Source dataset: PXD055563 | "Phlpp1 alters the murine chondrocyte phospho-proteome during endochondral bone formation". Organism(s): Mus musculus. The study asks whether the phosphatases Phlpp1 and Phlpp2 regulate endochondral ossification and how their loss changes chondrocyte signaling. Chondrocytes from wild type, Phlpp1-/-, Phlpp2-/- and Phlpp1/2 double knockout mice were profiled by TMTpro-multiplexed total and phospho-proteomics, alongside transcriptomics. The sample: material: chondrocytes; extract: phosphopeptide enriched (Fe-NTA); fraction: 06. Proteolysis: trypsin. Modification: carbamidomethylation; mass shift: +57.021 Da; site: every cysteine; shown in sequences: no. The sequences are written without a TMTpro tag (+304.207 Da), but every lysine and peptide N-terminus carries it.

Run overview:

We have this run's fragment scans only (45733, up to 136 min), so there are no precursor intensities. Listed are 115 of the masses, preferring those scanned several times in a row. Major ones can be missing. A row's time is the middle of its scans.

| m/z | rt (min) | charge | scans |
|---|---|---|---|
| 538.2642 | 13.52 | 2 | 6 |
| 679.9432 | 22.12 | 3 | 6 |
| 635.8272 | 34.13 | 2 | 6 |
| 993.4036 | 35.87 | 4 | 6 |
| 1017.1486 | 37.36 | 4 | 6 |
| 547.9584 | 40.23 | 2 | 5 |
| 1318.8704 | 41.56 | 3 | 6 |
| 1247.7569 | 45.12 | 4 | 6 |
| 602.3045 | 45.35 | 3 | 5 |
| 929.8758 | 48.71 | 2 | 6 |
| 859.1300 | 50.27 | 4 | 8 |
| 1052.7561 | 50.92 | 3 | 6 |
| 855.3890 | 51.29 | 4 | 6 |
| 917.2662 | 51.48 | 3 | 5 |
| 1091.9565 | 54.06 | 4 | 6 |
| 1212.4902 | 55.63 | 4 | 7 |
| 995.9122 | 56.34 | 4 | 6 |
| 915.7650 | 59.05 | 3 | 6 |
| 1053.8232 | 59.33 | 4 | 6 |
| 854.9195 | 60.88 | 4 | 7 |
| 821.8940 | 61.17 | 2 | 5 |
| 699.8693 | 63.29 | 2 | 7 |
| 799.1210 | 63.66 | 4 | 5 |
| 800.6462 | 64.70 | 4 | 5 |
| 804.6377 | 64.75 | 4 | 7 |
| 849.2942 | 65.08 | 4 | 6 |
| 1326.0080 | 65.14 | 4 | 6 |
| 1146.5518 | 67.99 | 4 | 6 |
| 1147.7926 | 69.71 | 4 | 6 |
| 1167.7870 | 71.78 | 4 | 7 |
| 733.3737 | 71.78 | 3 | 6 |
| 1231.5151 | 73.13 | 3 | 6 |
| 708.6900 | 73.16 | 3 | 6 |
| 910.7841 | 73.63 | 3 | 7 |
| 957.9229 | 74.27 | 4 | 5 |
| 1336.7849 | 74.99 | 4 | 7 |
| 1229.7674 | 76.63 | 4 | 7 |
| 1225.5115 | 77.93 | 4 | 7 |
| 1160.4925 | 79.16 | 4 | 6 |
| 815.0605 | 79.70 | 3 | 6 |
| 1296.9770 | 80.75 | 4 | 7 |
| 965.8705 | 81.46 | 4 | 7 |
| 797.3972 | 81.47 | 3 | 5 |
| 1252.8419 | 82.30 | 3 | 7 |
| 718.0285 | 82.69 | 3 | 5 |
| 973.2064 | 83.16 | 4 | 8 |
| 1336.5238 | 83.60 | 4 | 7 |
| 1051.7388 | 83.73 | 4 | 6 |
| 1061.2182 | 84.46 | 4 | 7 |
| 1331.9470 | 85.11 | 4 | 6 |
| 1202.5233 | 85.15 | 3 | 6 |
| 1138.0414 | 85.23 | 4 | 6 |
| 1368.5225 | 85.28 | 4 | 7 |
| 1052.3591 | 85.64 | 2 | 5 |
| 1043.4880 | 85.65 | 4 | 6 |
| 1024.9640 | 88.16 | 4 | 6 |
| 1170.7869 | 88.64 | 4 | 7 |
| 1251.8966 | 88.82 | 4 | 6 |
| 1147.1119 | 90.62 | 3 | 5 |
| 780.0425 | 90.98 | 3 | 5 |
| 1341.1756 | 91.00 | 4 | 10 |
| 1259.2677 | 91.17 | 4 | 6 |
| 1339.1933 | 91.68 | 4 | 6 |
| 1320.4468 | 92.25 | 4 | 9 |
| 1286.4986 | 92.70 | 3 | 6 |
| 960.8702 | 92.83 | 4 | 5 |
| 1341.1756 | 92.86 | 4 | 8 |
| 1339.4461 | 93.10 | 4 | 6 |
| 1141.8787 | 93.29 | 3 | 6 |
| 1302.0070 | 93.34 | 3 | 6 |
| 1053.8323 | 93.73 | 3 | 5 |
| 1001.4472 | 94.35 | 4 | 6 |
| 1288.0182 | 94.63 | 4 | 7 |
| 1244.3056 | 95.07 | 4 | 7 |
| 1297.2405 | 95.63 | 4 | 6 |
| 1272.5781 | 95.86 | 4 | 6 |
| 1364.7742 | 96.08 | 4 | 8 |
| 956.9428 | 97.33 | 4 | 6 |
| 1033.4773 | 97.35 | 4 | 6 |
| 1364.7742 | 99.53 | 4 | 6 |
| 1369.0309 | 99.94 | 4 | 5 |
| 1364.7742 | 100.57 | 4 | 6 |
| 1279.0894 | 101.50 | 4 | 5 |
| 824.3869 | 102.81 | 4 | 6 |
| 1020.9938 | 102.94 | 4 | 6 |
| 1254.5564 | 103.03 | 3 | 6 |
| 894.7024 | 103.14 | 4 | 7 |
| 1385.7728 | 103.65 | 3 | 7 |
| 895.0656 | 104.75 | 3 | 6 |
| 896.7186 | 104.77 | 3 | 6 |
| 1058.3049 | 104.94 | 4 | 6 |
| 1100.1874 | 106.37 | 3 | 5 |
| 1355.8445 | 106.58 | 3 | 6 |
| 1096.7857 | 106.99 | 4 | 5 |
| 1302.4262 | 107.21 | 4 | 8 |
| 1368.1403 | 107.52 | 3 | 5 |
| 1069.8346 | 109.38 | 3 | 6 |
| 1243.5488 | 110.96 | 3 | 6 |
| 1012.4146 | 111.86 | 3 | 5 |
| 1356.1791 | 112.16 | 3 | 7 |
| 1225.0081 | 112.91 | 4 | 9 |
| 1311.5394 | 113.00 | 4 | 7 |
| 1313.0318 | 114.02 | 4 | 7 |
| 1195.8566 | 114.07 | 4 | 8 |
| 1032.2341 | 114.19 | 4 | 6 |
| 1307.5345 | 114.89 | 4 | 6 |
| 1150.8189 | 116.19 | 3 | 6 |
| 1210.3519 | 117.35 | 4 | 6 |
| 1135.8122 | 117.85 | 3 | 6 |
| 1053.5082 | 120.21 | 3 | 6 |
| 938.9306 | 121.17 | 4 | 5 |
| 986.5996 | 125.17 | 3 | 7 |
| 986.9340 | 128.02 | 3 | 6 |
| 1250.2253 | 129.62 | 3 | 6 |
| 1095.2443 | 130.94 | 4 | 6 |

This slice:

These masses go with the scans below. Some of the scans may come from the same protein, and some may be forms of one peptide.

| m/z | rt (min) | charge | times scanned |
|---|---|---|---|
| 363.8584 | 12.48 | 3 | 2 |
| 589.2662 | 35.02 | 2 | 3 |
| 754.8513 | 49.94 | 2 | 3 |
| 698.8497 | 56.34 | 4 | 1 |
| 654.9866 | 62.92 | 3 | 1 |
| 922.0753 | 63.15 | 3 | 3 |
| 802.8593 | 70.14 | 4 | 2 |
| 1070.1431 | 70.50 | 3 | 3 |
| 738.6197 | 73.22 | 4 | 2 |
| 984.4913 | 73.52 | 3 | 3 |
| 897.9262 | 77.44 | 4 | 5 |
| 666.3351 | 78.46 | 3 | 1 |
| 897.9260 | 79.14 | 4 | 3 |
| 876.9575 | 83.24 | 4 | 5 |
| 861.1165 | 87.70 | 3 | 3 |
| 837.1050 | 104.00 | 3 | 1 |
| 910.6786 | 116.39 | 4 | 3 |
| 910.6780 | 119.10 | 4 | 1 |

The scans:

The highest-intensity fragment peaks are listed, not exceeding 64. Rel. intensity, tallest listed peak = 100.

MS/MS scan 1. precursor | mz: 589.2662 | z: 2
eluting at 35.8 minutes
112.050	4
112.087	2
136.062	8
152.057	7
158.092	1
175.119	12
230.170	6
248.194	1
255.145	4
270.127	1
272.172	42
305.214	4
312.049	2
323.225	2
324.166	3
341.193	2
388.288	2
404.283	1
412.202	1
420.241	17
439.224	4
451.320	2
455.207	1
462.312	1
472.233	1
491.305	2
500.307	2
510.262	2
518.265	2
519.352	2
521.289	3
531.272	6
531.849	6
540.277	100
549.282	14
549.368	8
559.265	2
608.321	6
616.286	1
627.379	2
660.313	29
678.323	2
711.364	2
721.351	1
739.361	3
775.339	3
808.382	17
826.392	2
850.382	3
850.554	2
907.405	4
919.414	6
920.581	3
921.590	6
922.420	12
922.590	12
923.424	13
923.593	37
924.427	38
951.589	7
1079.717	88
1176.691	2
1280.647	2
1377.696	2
Marked peaks: -
Proposed peptide: no peptide assigned

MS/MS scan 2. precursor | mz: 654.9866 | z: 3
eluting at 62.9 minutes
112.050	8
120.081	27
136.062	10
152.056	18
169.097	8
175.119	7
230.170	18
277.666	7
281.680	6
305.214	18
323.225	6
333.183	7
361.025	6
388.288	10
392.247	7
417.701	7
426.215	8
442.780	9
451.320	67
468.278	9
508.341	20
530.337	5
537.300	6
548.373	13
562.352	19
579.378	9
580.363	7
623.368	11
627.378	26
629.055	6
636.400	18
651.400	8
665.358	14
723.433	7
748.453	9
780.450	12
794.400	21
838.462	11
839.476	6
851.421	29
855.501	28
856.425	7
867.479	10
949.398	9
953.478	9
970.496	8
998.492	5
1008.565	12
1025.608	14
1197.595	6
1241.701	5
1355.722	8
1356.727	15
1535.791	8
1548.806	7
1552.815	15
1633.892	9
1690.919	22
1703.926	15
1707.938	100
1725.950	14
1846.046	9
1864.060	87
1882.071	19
Marked peaks:
imm F	120.08
y2-NH3++	281.68
tag ion	305.21
y1+	451.32
b1+	468.28
b2-H3PO4+	537.30
y2-NH3+	562.35
y2+	579.38
y3+	636.40
b3-H3PO4+	665.36
y4+	723.43
y5+	780.45
b4-H3PO4+	794.40
b5-H3PO4+	851.42
y6+	867.48
b5+	949.40
b6-H3PO4+	998.49
Proposed peptide: YS[+79.9663]QEGFSGSGQK (near certain)

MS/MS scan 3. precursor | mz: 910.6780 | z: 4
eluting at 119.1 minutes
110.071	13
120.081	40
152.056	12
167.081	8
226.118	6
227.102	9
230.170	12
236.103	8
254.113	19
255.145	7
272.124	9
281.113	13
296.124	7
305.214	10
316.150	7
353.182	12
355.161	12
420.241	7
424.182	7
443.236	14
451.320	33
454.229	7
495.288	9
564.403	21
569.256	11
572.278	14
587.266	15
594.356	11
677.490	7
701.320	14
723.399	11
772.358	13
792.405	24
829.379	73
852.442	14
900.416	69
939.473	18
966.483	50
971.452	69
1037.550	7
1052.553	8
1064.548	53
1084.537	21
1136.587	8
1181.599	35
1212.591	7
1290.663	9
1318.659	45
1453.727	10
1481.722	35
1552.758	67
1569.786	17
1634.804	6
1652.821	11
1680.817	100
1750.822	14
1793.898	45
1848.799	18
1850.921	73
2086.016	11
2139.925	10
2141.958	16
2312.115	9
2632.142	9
Marked peaks:
imm H	110.07
imm F	120.08
internal-PE	227.10
y2-NH3+	255.15
tag ion	305.21
internal-PEQ	355.16
b1+	420.24
y5+	443.24
y6+	572.28
y7+	701.32
y8+	772.36
b5+	792.41
y9+	829.38
y10+	900.42
b6+	939.47
y11+	971.45
b7+	1052.55
y12+	1084.54
b8+	1181.60
y13+	1212.59
a9+	1290.66
b9+	1318.66
a10+	1453.73
b10+	1481.72
b11+	1552.76
a12+	1652.82
b12+	1680.82
b13+	1793.90
b14+	1850.92
y22-NH3+	2141.96
Proposed peptide: DSLGDFIEHYAQLGPSS[+79.9663]PEQLAAGAEEGGGPR (likely); or DSLGDFIEHYAQLGPS[+79.9663]SPEQLAAGAEEGGGPR (long shot)

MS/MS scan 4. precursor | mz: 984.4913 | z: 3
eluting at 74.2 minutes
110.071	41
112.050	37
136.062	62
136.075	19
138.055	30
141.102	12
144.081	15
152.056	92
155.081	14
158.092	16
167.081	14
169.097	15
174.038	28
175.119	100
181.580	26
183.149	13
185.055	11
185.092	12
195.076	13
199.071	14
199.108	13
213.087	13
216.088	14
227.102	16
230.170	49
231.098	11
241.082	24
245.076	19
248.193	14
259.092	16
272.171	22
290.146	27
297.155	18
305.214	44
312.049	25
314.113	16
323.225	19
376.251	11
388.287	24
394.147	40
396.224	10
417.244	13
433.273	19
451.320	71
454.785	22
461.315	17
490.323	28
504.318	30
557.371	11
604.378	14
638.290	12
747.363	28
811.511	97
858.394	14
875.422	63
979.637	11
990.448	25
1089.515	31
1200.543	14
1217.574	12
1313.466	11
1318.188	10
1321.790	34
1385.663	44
Marked peaks:
y1-NH3+	158.09
y1+	175.12
y2+	290.15
internal-PAQ	297.16
tag ion	305.21
internal-PAQV	396.22
b6-H3PO4++	454.79
b1+	461.32
b7-H3PO4++	504.32
b2-NH3+	557.37
b9-H3PO4++	604.38
y7+	747.36
b5-H3PO4+	811.51
y8-NH3+	858.39
y8+	875.42
y9+	990.45
y10+	1089.52
y11-NH3+	1200.54
y11+	1217.57
b10-H3PO4+	1321.79
y13+	1385.66
Proposed peptide: RLPAS[+79.9663]PVISNM[+15.9949]PAQVDQGVATEDR (near certain)

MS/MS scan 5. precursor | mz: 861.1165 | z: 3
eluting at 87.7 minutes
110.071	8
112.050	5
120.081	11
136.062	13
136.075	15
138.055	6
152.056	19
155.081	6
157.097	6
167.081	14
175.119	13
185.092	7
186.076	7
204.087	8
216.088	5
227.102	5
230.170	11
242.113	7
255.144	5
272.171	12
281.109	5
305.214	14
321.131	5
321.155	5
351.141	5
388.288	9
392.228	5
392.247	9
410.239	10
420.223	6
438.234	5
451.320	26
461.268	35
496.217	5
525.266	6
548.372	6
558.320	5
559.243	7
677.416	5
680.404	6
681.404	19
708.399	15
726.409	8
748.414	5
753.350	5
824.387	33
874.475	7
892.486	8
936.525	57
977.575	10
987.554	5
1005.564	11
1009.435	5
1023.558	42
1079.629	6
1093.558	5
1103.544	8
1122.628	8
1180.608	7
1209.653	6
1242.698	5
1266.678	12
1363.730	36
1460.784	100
Marked peaks:
internal-PG	155.08
internal-PS-CO	157.10
internal-PS-H2O	167.08
y1+	175.12
internal-PS	185.09
internal-PGS	242.11
y2-NH3+	255.14
y2+	272.17
tag ion	305.21
b1+	392.25
internal-PQAL	410.24
internal-PPGSV	438.23
b2-H3PO4+	461.27
internal-PPGSVS	525.27
b3-H3PO4+	558.32
b2+	559.24
y6+	681.40
b5-H3PO4+	726.41
b4+	753.35
b5+	824.39
y9+	936.53
y10+	1023.56
b8-H2O+	1103.54
y11+	1122.63
y12+	1209.65
y13+	1266.68
y14+	1363.73
y15+	1460.78
Proposed peptide: SS[+79.9663]PPAPSLPPGSVSPGTPQALPR (near certain)

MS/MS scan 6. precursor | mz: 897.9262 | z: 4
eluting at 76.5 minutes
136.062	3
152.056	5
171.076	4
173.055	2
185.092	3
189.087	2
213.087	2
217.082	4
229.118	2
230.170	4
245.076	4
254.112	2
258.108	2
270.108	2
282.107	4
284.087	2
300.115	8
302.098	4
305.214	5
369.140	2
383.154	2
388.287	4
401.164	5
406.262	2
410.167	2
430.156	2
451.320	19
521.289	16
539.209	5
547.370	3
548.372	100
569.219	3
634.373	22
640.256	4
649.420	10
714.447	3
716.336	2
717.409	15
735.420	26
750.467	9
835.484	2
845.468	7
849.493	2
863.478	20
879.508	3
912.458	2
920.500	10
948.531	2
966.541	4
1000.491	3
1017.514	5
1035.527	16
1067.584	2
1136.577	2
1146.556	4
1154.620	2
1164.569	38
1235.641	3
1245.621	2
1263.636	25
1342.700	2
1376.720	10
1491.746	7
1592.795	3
Marked peaks:
internal-TS-H2O	171.08
internal-GD	173.06
internal-TS	189.09
internal-DT	217.08
internal-DL	229.12
internal-DE	245.08
internal-EAG	258.11
internal-GDE-H2O	284.09
internal-GDE	302.10
tag ion	305.21
internal-GDEV	401.16
b1+	406.26
internal-QGDE	430.16
y1+	451.32
b2+	521.29
y2+	548.37
b3+	634.37
y3+	649.42
b4-H2O+	717.41
b4+	735.42
y4+	750.47
a5+	835.48
b5-H2O+	845.47
b5+	863.48
y5+	879.51
b6+	920.50
y6-H2O+	948.53
y6+	966.54
y17-H3PO4++	1000.49
b7-H2O+	1017.51
b7+	1035.53
y7+	1067.58
a8+	1136.58
b8-H2O+	1146.56
y8+	1154.62
b8+	1164.57
a9+	1235.64
b9-H2O+	1245.62
b9+	1263.64
y10+	1342.70
b10+	1376.72
b11+	1491.75
b12+	1592.80
Proposed peptide: TDLTQGDEVIDTTS[+79.9663]EAGETSSTSETTPK (toss-up); or TDLTQGDEVIDTT[+79.9663]SEAGETSSTSETTPK (long shot)

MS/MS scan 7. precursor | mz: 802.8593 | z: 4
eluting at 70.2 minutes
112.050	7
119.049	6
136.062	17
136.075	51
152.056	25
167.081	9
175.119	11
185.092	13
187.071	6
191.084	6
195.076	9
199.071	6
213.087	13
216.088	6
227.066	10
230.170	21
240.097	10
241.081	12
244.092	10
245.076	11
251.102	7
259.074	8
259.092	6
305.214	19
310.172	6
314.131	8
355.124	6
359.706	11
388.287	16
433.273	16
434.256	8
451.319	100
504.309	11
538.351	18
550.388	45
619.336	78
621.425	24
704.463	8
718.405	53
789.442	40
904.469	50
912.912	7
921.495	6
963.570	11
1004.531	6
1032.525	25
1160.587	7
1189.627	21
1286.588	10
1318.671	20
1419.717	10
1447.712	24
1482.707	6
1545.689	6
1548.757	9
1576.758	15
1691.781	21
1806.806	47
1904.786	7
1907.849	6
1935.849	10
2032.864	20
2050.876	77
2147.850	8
Marked peaks:
imm Y	136.08
internal-ED-H2O	227.07
internal-EE-H2O	241.08
internal-ED	245.08
internal-EE	259.09
tag ion	305.21
y1+	451.32
y2+	550.39
y3+	621.43
y4-CH4SO+	704.46
b8-H3PO4+	1189.63
b9-H3PO4+	1318.67
b10-H3PO4+	1447.71
b10+	1545.69
b11-H3PO4+	1576.76
b12-H3PO4+	1691.78
b13-H3PO4+	1806.81
b13+	1904.79
b14-H3PO4+	1935.85
y14-H2O+	2032.86
y14+	2050.88
Proposed peptide: NRPGYVS[+79.9663]EEEEDDEDYEM[+15.9949]AVK (near certain)

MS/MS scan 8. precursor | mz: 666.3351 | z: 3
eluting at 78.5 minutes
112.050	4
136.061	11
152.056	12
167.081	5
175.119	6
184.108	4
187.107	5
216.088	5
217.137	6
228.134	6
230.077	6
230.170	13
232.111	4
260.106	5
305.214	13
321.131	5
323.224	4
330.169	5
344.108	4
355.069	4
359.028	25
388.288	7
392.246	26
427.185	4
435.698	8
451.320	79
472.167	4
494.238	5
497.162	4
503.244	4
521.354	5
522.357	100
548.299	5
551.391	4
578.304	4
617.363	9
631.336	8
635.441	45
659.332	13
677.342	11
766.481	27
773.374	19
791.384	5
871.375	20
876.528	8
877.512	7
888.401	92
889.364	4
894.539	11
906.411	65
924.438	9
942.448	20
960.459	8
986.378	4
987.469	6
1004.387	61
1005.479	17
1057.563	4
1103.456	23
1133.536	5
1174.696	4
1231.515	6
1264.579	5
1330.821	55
Marked peaks:
internal-VQ	228.13
internal-ND	230.08
internal-QM-CO	232.11
internal-QM	260.11
tag ion	305.21
b1+	392.25
y1+	451.32
y2+	522.36
b3-H3PO4+	548.30
y3+	635.44
b4-H3PO4+	677.34
y4+	766.48
b5-H3PO4+	791.38
y5-NH3+	877.51
b5+	889.36
y5+	894.54
b6-H3PO4+	906.41
b6-H2O+	986.38
b6+	1004.39
b7-H3PO4+	1005.48
b7+	1103.46
b8-H3PO4+	1133.54
b8+	1231.52
b9-H3PO4+	1264.58
Proposed peptide: SSS[+79.9663]ENDVQMLAK (toss-up); or SS[+79.9663]SENDVQMLAK (toss-up)

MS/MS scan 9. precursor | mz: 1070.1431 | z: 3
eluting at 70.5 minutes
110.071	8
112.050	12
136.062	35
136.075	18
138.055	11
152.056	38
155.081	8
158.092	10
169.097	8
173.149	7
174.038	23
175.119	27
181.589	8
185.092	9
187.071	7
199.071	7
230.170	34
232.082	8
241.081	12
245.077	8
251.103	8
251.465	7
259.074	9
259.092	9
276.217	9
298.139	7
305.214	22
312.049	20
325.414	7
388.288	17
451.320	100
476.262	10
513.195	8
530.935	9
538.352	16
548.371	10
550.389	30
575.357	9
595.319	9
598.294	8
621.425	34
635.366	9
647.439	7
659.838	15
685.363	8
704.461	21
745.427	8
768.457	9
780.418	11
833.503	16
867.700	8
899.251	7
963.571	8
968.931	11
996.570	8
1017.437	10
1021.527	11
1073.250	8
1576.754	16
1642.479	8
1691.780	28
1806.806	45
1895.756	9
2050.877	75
Same neutral mass as scan 7, in a different charge state and at about the same time. Recurring here: scan 7's y1+, y2+, y3+ and y14+.
Marked peaks:
imm Y	136.08
tag ion	305.21
y1+	451.32
y2+	550.39
b2+	575.36
b8-H3PO4++	595.32
y3+	621.43
b9-H3PO4++	659.84
y4-CH4SO+	704.46
y4+	768.46
y5-CH4SO+	833.50
y6-CH4SO+	996.57
b14++	1017.44
b11-H3PO4+	1576.75
b12-H3PO4+	1691.78
b13-H3PO4+	1806.81
y14+	2050.88
Proposed peptide: NRPGYVS[+79.9663]EEEEDDEDYEM[+15.9949]AVK (near certain)

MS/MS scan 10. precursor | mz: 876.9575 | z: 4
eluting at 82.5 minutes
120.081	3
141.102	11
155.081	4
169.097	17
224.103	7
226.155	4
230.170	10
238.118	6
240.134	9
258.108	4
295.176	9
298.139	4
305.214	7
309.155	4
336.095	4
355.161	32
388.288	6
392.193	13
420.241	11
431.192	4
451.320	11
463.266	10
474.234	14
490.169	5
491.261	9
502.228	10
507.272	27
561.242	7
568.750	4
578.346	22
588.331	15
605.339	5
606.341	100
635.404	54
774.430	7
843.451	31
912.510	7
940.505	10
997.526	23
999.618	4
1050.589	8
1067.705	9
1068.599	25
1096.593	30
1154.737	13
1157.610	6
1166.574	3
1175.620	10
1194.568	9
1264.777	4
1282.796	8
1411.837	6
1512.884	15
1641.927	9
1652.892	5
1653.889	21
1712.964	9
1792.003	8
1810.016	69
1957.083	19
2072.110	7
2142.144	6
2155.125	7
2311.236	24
Marked peaks:
imm F	120.08
internal-PA-CO	141.10
internal-PG	155.08
internal-PA	169.10
internal-PAA	240.13
internal-EQ	258.11
internal-PAE	298.14
tag ion	305.21
internal-PAS[+79.9663]	336.10
internal-PAAD	355.16
b1+	420.24
internal-ADFP	431.19
y1+	451.32
internal-PAS[+79.9663]PG	490.17
internal-PAADF	502.23
b2+	507.27
a3+	578.35
b3-H2O+	588.33
b3+	606.34
y3+	635.40
b5+	774.43
b6-H3PO4+	843.45
b7-H3PO4+	940.51
b8-H3PO4+	997.53
y4+	1067.71
b9-H3PO4+	1096.59
y5+	1154.74
a9+	1166.57
b9+	1194.57
y6-H2O+	1264.78
y6+	1282.80
y7+	1411.84
y8+	1512.88
y9+	1641.93
y10+	1712.96
y11-H2O+	1792.00
y11+	1810.02
y12+	1957.08
y13+	2072.11
y16+	2311.24
Proposed peptide: DSVPAS[+79.9663]PGVPAADFPAETEQSKPSK (near certain)

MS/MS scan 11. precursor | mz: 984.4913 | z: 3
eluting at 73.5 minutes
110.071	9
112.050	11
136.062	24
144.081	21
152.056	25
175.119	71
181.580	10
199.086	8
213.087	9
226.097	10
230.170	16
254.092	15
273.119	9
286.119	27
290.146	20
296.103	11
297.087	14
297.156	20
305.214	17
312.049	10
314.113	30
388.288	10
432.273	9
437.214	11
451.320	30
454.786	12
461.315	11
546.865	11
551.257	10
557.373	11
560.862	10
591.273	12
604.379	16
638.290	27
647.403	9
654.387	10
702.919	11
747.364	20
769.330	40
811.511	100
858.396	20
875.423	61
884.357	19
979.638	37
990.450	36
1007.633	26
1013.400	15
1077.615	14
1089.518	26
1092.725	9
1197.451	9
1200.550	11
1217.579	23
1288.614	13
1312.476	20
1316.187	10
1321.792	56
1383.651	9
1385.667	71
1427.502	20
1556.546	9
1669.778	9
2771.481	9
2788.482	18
The same precursor as scan 4. Shared peaks include scan 4's y1+, y2+, y7+, y8+, y9+, y10+, y11+ and y13+.
Marked peaks:
y1+	175.12
y2-NH3+	273.12
y2+	290.15
internal-PAQ	297.16
tag ion	305.21
b6-H3PO4++	454.79
b1+	461.32
b2-NH3+	557.37
b8-H3PO4++	560.86
y5+	591.27
b9-H3PO4++	604.38
y7+	747.36
b5-H3PO4+	811.51
y8-NH3+	858.40
y8+	875.42
y9+	990.45
b7-H3PO4+	1007.63
y10+	1089.52
y11-NH3+	1200.55
y11+	1217.58
y12+	1288.61
b10-H3PO4+	1321.79
y13+	1385.67
y16-CH4SO+	1669.78
Proposed peptide: RLPAS[+79.9663]PVISNM[+15.9949]PAQVDQGVATEDR (near certain)

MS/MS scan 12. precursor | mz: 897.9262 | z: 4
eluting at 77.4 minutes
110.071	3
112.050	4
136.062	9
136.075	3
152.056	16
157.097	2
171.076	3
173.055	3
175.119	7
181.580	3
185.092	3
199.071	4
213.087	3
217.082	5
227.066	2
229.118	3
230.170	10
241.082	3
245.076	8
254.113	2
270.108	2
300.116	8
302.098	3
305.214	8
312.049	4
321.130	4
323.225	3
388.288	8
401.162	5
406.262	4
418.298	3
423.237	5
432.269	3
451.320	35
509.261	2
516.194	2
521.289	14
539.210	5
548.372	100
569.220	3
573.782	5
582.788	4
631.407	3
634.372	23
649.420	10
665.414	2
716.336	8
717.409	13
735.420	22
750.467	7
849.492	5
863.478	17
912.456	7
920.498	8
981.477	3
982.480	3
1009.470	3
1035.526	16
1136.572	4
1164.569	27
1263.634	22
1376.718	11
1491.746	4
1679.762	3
Marked peaks:
internal-GD	173.06
internal-DT-H2O	199.07
internal-DT	217.08
internal-DE-H2O	227.07
internal-DL	229.12
internal-DE	245.08
internal-GDE	302.10
tag ion	305.21
b1+	406.26
y1+	451.32
b2+	521.29
y2+	548.37
y3-H2O+	631.41
b3+	634.37
y3+	649.42
b4-H2O+	717.41
b4+	735.42
y4+	750.47
b5+	863.48
b6+	920.50
b7+	1035.53
a8+	1136.57
b8+	1164.57
b9+	1263.63
b10+	1376.72
b11+	1491.75
y13+	1679.76
Proposed peptide: TDLTQGDEVIDTTSEAGETSS[+79.9663]TSETTPK (long shot); or TDLTQGDEVIDTTSEAGETSSTS[+79.9663]ETTPK (long shot); or TDLTQGDEVIDTTSEAGETS[+79.9663]STSETTPK (long shot); or TDLTQGDEVIDTTSEAGETSST[+79.9663]SETTPK (long shot)

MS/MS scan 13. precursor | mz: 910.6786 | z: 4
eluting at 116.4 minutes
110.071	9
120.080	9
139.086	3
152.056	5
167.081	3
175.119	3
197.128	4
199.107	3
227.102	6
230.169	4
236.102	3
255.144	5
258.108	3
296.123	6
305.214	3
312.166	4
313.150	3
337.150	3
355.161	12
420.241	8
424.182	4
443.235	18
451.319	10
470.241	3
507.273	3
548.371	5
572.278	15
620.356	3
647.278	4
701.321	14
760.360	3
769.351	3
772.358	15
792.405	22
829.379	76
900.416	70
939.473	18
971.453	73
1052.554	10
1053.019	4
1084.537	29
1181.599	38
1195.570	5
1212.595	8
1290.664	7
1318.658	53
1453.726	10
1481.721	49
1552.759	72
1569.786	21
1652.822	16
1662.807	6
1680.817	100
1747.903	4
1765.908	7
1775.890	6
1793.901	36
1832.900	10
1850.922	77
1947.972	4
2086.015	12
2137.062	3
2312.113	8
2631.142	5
Marked peaks:
imm H	110.07
imm F	120.08
y1+	175.12
internal-PE-CO	199.11
internal-PE	227.10
y2-NH3+	255.14
internal-EQ	258.11
tag ion	305.21
y3-NH3+	312.17
internal-PEQ-H2O	337.15
internal-PEQ	355.16
b1+	420.24
y5+	443.24
b2+	507.27
y6+	572.28
b3+	620.36
y7+	701.32
y8+	772.36
b5+	792.41
y9+	829.38
y10+	900.42
b6+	939.47
y11+	971.45
b7+	1052.55
y12+	1084.54
b8+	1181.60
y13-NH3+	1195.57
y13+	1212.60
a9+	1290.66
b9+	1318.66
a10+	1453.73
b10+	1481.72
b11+	1552.76
a12+	1652.82
b12-H2O+	1662.81
b12+	1680.82
a13+	1765.91
b13-H2O+	1775.89
b13+	1793.90
b14-H2O+	1832.90
b14+	1850.92
b15+	1947.97
Proposed peptide: DSLGDFIEHYAQLGPSS[+79.9663]PEQLAAGAEEGGGPR (likely); or DSLGDFIEHYAQLGPS[+79.9663]SPEQLAAGAEEGGGPR (long shot)

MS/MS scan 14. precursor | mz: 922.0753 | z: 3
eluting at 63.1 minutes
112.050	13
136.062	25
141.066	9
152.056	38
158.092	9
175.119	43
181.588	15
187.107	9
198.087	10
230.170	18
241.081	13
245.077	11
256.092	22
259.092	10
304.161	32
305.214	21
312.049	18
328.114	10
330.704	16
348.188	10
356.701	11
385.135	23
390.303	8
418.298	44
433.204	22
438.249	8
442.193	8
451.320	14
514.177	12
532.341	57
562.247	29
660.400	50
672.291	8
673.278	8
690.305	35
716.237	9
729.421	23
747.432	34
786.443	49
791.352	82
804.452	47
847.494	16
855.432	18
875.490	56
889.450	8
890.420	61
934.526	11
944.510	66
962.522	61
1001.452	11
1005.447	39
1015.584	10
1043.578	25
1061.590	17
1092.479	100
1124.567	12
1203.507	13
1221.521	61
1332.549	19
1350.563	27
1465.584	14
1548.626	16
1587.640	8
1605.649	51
Marked peaks:
y1-NH3+	158.09
y1+	175.12
internal-SV	187.11
internal-EE-H2O	241.08
internal-DE	245.08
internal-EE	259.09
y2+	304.16
tag ion	305.21
a1+	390.30
b1+	418.30
y3+	433.20
b2+	532.34
y4+	562.25
b3+	660.40
y5-H2O+	672.29
y5-NH3+	673.28
y5+	690.31
b4-H2O+	729.42
b4+	747.43
b5-H2O+	786.44
y6+	791.35
b5+	804.45
a6+	847.49
b6+	875.49
y7+	890.42
a7+	934.53
b7-H2O+	944.51
b7+	962.52
y8+	1005.45
b8-H2O+	1043.58
b8+	1061.59
y9+	1092.48
y10-H2O+	1203.51
y10+	1221.52
y11-H2O+	1332.55
y11+	1350.56
y12+	1465.58
y13-H3PO4+	1548.63
y14-H3PO4+	1605.65
Proposed peptide: LNQSGASVGT[+79.9663]DEESDVTQEEER (near certain)

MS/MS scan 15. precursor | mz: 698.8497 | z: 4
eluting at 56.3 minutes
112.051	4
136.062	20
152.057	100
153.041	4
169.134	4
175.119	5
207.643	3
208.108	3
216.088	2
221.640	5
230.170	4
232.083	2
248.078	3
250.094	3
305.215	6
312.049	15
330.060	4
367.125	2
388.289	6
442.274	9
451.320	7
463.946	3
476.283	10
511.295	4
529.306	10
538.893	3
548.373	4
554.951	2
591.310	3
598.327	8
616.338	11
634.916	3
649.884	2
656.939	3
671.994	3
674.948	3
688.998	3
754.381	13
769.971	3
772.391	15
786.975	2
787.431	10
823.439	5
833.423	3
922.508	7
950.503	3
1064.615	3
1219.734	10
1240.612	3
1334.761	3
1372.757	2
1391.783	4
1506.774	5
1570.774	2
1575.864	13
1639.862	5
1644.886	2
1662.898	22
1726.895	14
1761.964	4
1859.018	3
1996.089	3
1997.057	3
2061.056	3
Marked peaks:
y1+	175.12
b1++	221.64
tag ion	305.22
b1+	442.27
y4+	476.28
b2-H2O+	511.30
b2+	529.31
y5+	591.31
b3-H2O+	598.33
b3+	616.34
b5-H3PO4+	772.39
y7+	787.43
y8+	1219.73
y9+	1334.76
y12-CH4SO+	1575.86
y12+	1639.86
y13-CH4SO+	1662.90
y13+	1726.90
y14-CH4SO+	1761.96
y15-CH4SO+	1859.02
Proposed peptide: HSSSS[+79.9663]PVSGTM[+15.9949]DKPVDLSTR (likely); or HSSS[+79.9663]SPVSGTM[+15.9949]DKPVDLSTR (long shot)

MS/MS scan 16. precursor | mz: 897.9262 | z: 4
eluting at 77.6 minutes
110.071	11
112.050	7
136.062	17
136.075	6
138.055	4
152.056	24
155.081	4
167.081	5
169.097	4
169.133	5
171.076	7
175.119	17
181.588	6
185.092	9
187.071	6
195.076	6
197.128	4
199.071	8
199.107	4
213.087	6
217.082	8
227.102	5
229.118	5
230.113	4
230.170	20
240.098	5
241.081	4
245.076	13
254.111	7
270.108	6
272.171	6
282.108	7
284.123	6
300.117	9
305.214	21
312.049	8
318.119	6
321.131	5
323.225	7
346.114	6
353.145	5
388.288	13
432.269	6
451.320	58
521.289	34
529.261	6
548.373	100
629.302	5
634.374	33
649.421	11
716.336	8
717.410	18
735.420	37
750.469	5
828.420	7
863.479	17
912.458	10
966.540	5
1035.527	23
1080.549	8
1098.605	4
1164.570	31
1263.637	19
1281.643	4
Marked peaks:
internal-GE	187.07
internal-DT-H2O	199.07
internal-TP	199.11
internal-DT	217.08
internal-DL	229.12
internal-TQ	230.11
internal-DE	245.08
tag ion	305.21
y1+	451.32
b2+	521.29
y2+	548.37
b3+	634.37
y3+	649.42
b4-H2O+	717.41
b4+	735.42
y4+	750.47
b5+	863.48
y6+	966.54
b7+	1035.53
b8+	1164.57
b9+	1263.64
Proposed peptide: TDLTQGDEVIDTTS[+79.9663]EAGETSSTSETTPK (long shot); or TDLTQGDEVIDTTSEAGETS[+79.9663]STSETTPK (long shot); or TDLTQGDEVIDTTSEAGETSS[+79.9663]TSETTPK (long shot); or TDLTQGDEVIDT[+79.9663]TSEAGETSSTSETTPK (long shot)

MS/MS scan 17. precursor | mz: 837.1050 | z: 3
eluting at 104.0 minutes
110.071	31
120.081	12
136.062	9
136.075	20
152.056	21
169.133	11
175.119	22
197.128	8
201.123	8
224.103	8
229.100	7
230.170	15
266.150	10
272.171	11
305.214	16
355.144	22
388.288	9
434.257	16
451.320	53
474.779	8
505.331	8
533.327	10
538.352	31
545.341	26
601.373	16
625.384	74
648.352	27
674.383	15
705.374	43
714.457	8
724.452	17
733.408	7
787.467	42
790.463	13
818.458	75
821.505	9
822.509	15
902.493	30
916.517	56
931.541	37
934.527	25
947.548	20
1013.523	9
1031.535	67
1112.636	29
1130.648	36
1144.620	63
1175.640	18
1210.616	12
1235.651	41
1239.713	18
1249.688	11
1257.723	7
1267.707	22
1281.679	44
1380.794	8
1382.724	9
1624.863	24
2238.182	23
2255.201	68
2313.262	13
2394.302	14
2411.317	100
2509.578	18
Marked peaks:
imm H	110.07
y1+	175.12
tag ion	305.21
y5+	545.34
b3-H2O+	601.37
y6+	674.38
b4-H2O+	714.46
y7+	787.47
y8+	902.49
b6-H3PO4+	916.52
y9-H2O+	1013.52
y9+	1031.54
b8-H3PO4+	1130.65
y10+	1144.62
b8-H2O+	1210.62
b9-H3PO4+	1267.71
y11+	1281.68
b10-H3PO4+	1380.79
y12+	1382.72
b12-H3PO4+	1624.86
Proposed peptide: RASLS[+79.9663]DLTHLEDIEGLTVR (toss-up); or RAS[+79.9663]LSDLTHLEDIEGLTVR (toss-up)

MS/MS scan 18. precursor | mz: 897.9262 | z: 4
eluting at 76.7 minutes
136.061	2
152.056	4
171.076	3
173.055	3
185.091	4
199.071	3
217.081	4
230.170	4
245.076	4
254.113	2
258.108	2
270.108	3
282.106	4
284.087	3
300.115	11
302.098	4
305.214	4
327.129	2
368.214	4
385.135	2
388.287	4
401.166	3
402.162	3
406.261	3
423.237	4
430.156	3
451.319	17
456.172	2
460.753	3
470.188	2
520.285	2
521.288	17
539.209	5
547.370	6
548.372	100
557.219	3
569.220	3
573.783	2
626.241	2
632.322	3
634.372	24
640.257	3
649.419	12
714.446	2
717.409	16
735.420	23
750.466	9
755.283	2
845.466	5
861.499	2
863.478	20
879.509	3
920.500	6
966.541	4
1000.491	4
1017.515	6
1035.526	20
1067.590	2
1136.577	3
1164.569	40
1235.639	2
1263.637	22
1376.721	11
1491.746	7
Marked peaks:
internal-GD	173.06
internal-DT-H2O	199.07
internal-DT	217.08
internal-DE	245.08
internal-EAG	258.11
internal-GDE-H2O	284.09
internal-GDE	302.10
tag ion	305.21
internal-GDEV	401.17
internal-TQGD	402.16
b1+	406.26
internal-QGDE	430.16
y1+	451.32
b2+	521.29
y2+	548.37
b3+	634.37
y3+	649.42
b4-H2O+	717.41
b4+	735.42
y4+	750.47
b5-H2O+	845.47
y5-H2O+	861.50
b5+	863.48
y5+	879.51
b6+	920.50
y6+	966.54
y17-H3PO4++	1000.49
b7-H2O+	1017.52
b7+	1035.53
y7+	1067.59
a8+	1136.58
b8+	1164.57
a9+	1235.64
b9+	1263.64
b10+	1376.72
b11+	1491.75
Proposed peptide: TDLTQGDEVIDTTS[+79.9663]EAGETSSTSETTPK (long shot); or TDLTQGDEVIDTTSEAGETS[+79.9663]STSETTPK (long shot); or TDLTQGDEVIDTT[+79.9663]SEAGETSSTSETTPK (long shot); or TDLTQGDEVIDTTSEAGETSS[+79.9663]TSETTPK (long shot)

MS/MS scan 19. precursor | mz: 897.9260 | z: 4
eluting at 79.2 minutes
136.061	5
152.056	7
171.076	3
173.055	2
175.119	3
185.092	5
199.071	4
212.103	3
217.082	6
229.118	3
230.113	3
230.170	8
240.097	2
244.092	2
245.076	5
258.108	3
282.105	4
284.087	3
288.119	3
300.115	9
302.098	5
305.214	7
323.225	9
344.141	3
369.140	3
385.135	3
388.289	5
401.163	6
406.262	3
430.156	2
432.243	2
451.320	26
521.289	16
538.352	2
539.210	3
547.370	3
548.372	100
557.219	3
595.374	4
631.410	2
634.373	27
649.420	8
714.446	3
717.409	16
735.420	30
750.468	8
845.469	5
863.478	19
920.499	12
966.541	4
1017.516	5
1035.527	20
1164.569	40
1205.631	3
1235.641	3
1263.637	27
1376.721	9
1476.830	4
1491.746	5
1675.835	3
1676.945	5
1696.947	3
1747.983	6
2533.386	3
Marked peaks:
internal-GD	173.06
internal-DT-H2O	199.07
internal-TQ-H2O	212.10
internal-DT	217.08
internal-DL	229.12
internal-TQ	230.11
internal-EAG-H2O	240.10
internal-DE	245.08
internal-EAG	258.11
internal-GDE-H2O	284.09
internal-SEA	288.12
internal-GDE	302.10
tag ion	305.21
internal-GDEV	401.16
b1+	406.26
internal-QGDE	430.16
y1+	451.32
b2+	521.29
y2+	548.37
y3-H2O+	631.41
b3+	634.37
y3+	649.42
b4-H2O+	717.41
b4+	735.42
y4+	750.47
b5-H2O+	845.47
b5+	863.48
b6+	920.50
y6+	966.54
b7-H2O+	1017.52
b7+	1035.53
b8+	1164.57
a9+	1235.64
b9+	1263.64
b10+	1376.72
b11+	1491.75
b13-H2O+	1675.84
Proposed peptide: TDLTQGDEVIDTTSEAGETS[+79.9663]STSETTPK (long shot); or TDLTQGDEVIDT[+79.9663]TSEAGETSSTSETTPK (long shot); or TDLTQGDEVIDTTSEAGETSS[+79.9663]TSETTPK (long shot); or TDLTQGDEVIDTT[+79.9663]SEAGETSSTSETTPK (long shot)

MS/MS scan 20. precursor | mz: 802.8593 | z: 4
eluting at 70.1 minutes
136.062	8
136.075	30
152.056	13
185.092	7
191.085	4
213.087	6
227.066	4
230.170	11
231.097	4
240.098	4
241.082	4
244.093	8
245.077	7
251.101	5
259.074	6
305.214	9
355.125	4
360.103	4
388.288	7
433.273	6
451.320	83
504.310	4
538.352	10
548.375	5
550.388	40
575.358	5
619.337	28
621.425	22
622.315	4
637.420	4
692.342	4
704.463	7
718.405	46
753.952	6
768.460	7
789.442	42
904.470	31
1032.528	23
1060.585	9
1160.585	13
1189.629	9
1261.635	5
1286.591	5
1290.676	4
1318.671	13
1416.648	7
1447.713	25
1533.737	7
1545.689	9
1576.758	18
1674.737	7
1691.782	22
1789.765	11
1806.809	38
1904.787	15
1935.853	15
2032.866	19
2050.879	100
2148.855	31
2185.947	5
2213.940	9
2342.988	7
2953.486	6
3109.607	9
Same precursor as scan 7 and at about the same time. Recurring here: scan 7's b10+, b13+, y1+, y2+ and y3+.
Marked peaks:
imm Y	136.08
internal-ED-H2O	227.07
internal-ED	245.08
tag ion	305.21
internal-EDD	360.10
y1+	451.32
y2+	550.39
b2+	575.36
y3+	621.43
y4-CH4SO+	704.46
y4+	768.46
b8-H3PO4+	1189.63
b9-H3PO4+	1318.67
b9+	1416.65
b10-H3PO4+	1447.71
b10+	1545.69
b11-H3PO4+	1576.76
b11+	1674.74
b12-H3PO4+	1691.78
b12+	1789.77
b13-H3PO4+	1806.81
b13+	1904.79
b14-H3PO4+	1935.85
y14-H2O+	2032.87
b15+	2148.86
b16-H3PO4+	2213.94
b17-H3PO4+	2342.99
Proposed peptide: NRPGYVS[+79.9663]EEEEDDEDYEM[+15.9949]AVK (near certain)

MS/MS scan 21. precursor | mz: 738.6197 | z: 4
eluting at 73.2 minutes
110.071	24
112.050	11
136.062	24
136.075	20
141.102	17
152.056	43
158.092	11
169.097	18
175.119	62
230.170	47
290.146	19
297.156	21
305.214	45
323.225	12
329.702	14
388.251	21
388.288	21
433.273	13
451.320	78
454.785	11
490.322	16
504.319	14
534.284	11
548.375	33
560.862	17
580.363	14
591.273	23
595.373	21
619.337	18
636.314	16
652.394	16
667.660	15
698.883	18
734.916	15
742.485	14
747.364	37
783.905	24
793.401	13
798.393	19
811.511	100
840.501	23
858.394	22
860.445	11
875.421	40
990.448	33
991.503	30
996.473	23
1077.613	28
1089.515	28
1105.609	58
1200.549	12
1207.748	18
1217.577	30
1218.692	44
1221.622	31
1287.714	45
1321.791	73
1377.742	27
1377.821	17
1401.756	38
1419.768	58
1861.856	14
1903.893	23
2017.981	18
The same neutral mass as scan 4, at another charge. Recurring here: that scan's y1+, y2+, y7+, y8+, y9+, y10+ and y11+.
Marked peaks:
internal-PA-CO	141.10
y1-NH3+	158.09
internal-PA	169.10
y1+	175.12
y2+	290.15
internal-PAQ	297.16
tag ion	305.21
b6-H3PO4++	454.79
b7-H3PO4++	504.32
b8-H3PO4++	560.86
y5+	591.27
b11-H3PO4++	734.92
b4+	742.49
y7+	747.36
b11++	783.91
b5-H3PO4+	811.51
y8-NH3+	858.39
y8+	875.42
y9+	990.45
a7+	1077.61
y10+	1089.52
b7+	1105.61
y11-NH3+	1200.55
b9-H3PO4+	1207.75
y11+	1217.58
b8+	1218.69
b9-H2O+	1287.71
b10-H3PO4+	1321.79
b10-H2O+	1401.76
b10+	1419.77
Proposed peptide: RLPAS[+79.9663]PVISNM[+15.9949]PAQVDQGVATEDR (near certain)

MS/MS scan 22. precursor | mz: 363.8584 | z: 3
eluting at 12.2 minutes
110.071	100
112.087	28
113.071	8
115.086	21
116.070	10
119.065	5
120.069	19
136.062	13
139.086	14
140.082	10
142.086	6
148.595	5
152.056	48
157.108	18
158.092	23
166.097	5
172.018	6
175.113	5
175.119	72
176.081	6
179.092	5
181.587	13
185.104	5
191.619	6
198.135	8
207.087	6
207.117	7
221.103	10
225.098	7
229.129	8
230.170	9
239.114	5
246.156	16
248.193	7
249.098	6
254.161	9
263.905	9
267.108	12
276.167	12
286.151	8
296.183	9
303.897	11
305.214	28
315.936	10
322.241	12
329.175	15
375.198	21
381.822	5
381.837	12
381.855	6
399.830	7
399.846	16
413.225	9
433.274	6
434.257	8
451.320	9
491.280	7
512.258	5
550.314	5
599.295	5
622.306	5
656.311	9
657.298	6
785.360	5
Marked peaks:
imm H	110.07
imm R-NH3	112.09
y1-H2O+	157.11
y1-NH3+	158.09
y1+	175.12
y2-NH3+	229.13
y2+	246.16
tag ion	305.21
y3+	375.20
b1+	434.26
b2+	491.28
y4+	512.26
a3+	550.31
y5+	599.30
y6+	656.31
Proposed peptide: EGSHEAR (near certain)

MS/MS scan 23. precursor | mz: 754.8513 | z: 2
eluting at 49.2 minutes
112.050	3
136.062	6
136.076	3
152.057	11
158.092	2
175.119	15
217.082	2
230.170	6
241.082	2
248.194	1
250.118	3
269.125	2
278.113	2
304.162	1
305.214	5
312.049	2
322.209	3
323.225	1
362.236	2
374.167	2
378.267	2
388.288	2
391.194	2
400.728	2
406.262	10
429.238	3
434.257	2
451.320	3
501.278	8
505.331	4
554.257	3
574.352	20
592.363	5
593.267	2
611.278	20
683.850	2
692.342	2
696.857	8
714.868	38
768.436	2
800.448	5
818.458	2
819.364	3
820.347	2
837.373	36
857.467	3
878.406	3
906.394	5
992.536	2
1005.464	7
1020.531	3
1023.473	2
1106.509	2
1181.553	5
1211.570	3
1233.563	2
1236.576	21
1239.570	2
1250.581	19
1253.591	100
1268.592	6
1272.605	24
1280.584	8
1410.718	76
Marked peaks:
imm Y	136.08
y1-NH3+	158.09
y1+	175.12
y2+	304.16
tag ion	305.21
y3-NH3+	374.17
a1+	378.27
y3+	391.19
b1+	406.26
b2+	505.33
y4+	554.26
b3-H3PO4+	574.35
y5-H2O+	593.27
y5+	611.28
b5-H3PO4+	800.45
y7-H2O+	819.36
y7-NH3+	820.35
y7+	837.37
b6-H3PO4+	857.47
y8-H3PO4+	906.39
y9-H3PO4+	1005.46
b7-H3PO4+	1020.53
Proposed peptide: TVS[+79.9663]PEGYSER (near certain)

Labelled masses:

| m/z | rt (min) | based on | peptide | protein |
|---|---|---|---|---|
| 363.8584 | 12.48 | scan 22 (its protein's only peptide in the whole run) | EGSHEAR | Farsa (rests on one peptide) |
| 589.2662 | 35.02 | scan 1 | no label | - |
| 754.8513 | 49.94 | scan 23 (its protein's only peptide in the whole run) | TVS[+79.9663]PEGYSER | Nktr (rests on one peptide) |
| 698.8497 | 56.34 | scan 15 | HSSSS[+79.9663]PVSGTM[+15.9949]DKPVDLSTR (site uncertain) | Ranbp2 |
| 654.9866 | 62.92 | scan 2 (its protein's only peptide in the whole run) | YS[+79.9663]QEGFSGSGQK | Rbm12b2 (or a close relative) (rests on one peptide) |
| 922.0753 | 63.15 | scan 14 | LNQSGASVGT[+79.9663]DEESDVTQEEER | Ranbp2 |
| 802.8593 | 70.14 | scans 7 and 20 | NRPGYVS[+79.9663]EEEEDDEDYEM[+15.9949]AVK | Ranbp2 |
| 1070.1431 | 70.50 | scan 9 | NRPGYVS[+79.9663]EEEEDDEDYEM[+15.9949]AVK | Ranbp2 |
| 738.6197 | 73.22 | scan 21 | RLPAS[+79.9663]PVISNM[+15.9949]PAQVDQGVATEDR | Sh3bp1 |
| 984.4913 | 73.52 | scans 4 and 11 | RLPAS[+79.9663]PVISNM[+15.9949]PAQVDQGVATEDR | Sh3bp1 |
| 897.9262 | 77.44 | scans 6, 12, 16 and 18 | TDLTQGDEVIDTTS[+79.9663]EAGETSSTSETTPK (site uncertain) | Ranbp2 |
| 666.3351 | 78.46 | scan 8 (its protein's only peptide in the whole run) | SSS[+79.9663]ENDVQMLAK (site uncertain) | Fhdc1 (rests on one peptide) |
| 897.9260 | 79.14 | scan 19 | TDLTQGDEVIDTTSEAGETS[+79.9663]STSETTPK (only a guess) | Ranbp2, if the peptide is right |
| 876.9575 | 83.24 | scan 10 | DSVPAS[+79.9663]PGVPAADFPAETEQSKPSK | Top2a |
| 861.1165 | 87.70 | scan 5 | SS[+79.9663]PPAPSLPPGSVSPGTPQALPR | Sh3bp1 |
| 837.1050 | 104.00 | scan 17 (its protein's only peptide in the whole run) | RASLS[+79.9663]DLTHLEDIEGLTVR (site uncertain) | Rffl (rests on one peptide) |
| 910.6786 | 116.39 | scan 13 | DSLGDFIEHYAQLGPSS[+79.9663]PEQLAAGAEEGGGPR (site uncertain) | Purb |
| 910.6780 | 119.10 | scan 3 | DSLGDFIEHYAQLGPSS[+79.9663]PEQLAAGAEEGGGPR (site uncertain) | Purb |

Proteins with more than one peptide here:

- Scans 4, 5, 11 and 21: 2 peptides of SH3 domain-binding protein 1 (Sh3bp1, P55194). These scans cover residues 576-598 and 628-651 of its 680 residues.
- Scans 6, 7, 9, 14, 15 and 20: 4 peptides of E3 SUMO-protein ligase RanBP2 (Ranbp2, Q9ERU9). These scans cover residues 2121-2142, 2317-2344, 2499-2519 and 2637-2656 of its 3053 residues. Scans 12, 16, 18 and 19 may belong here too.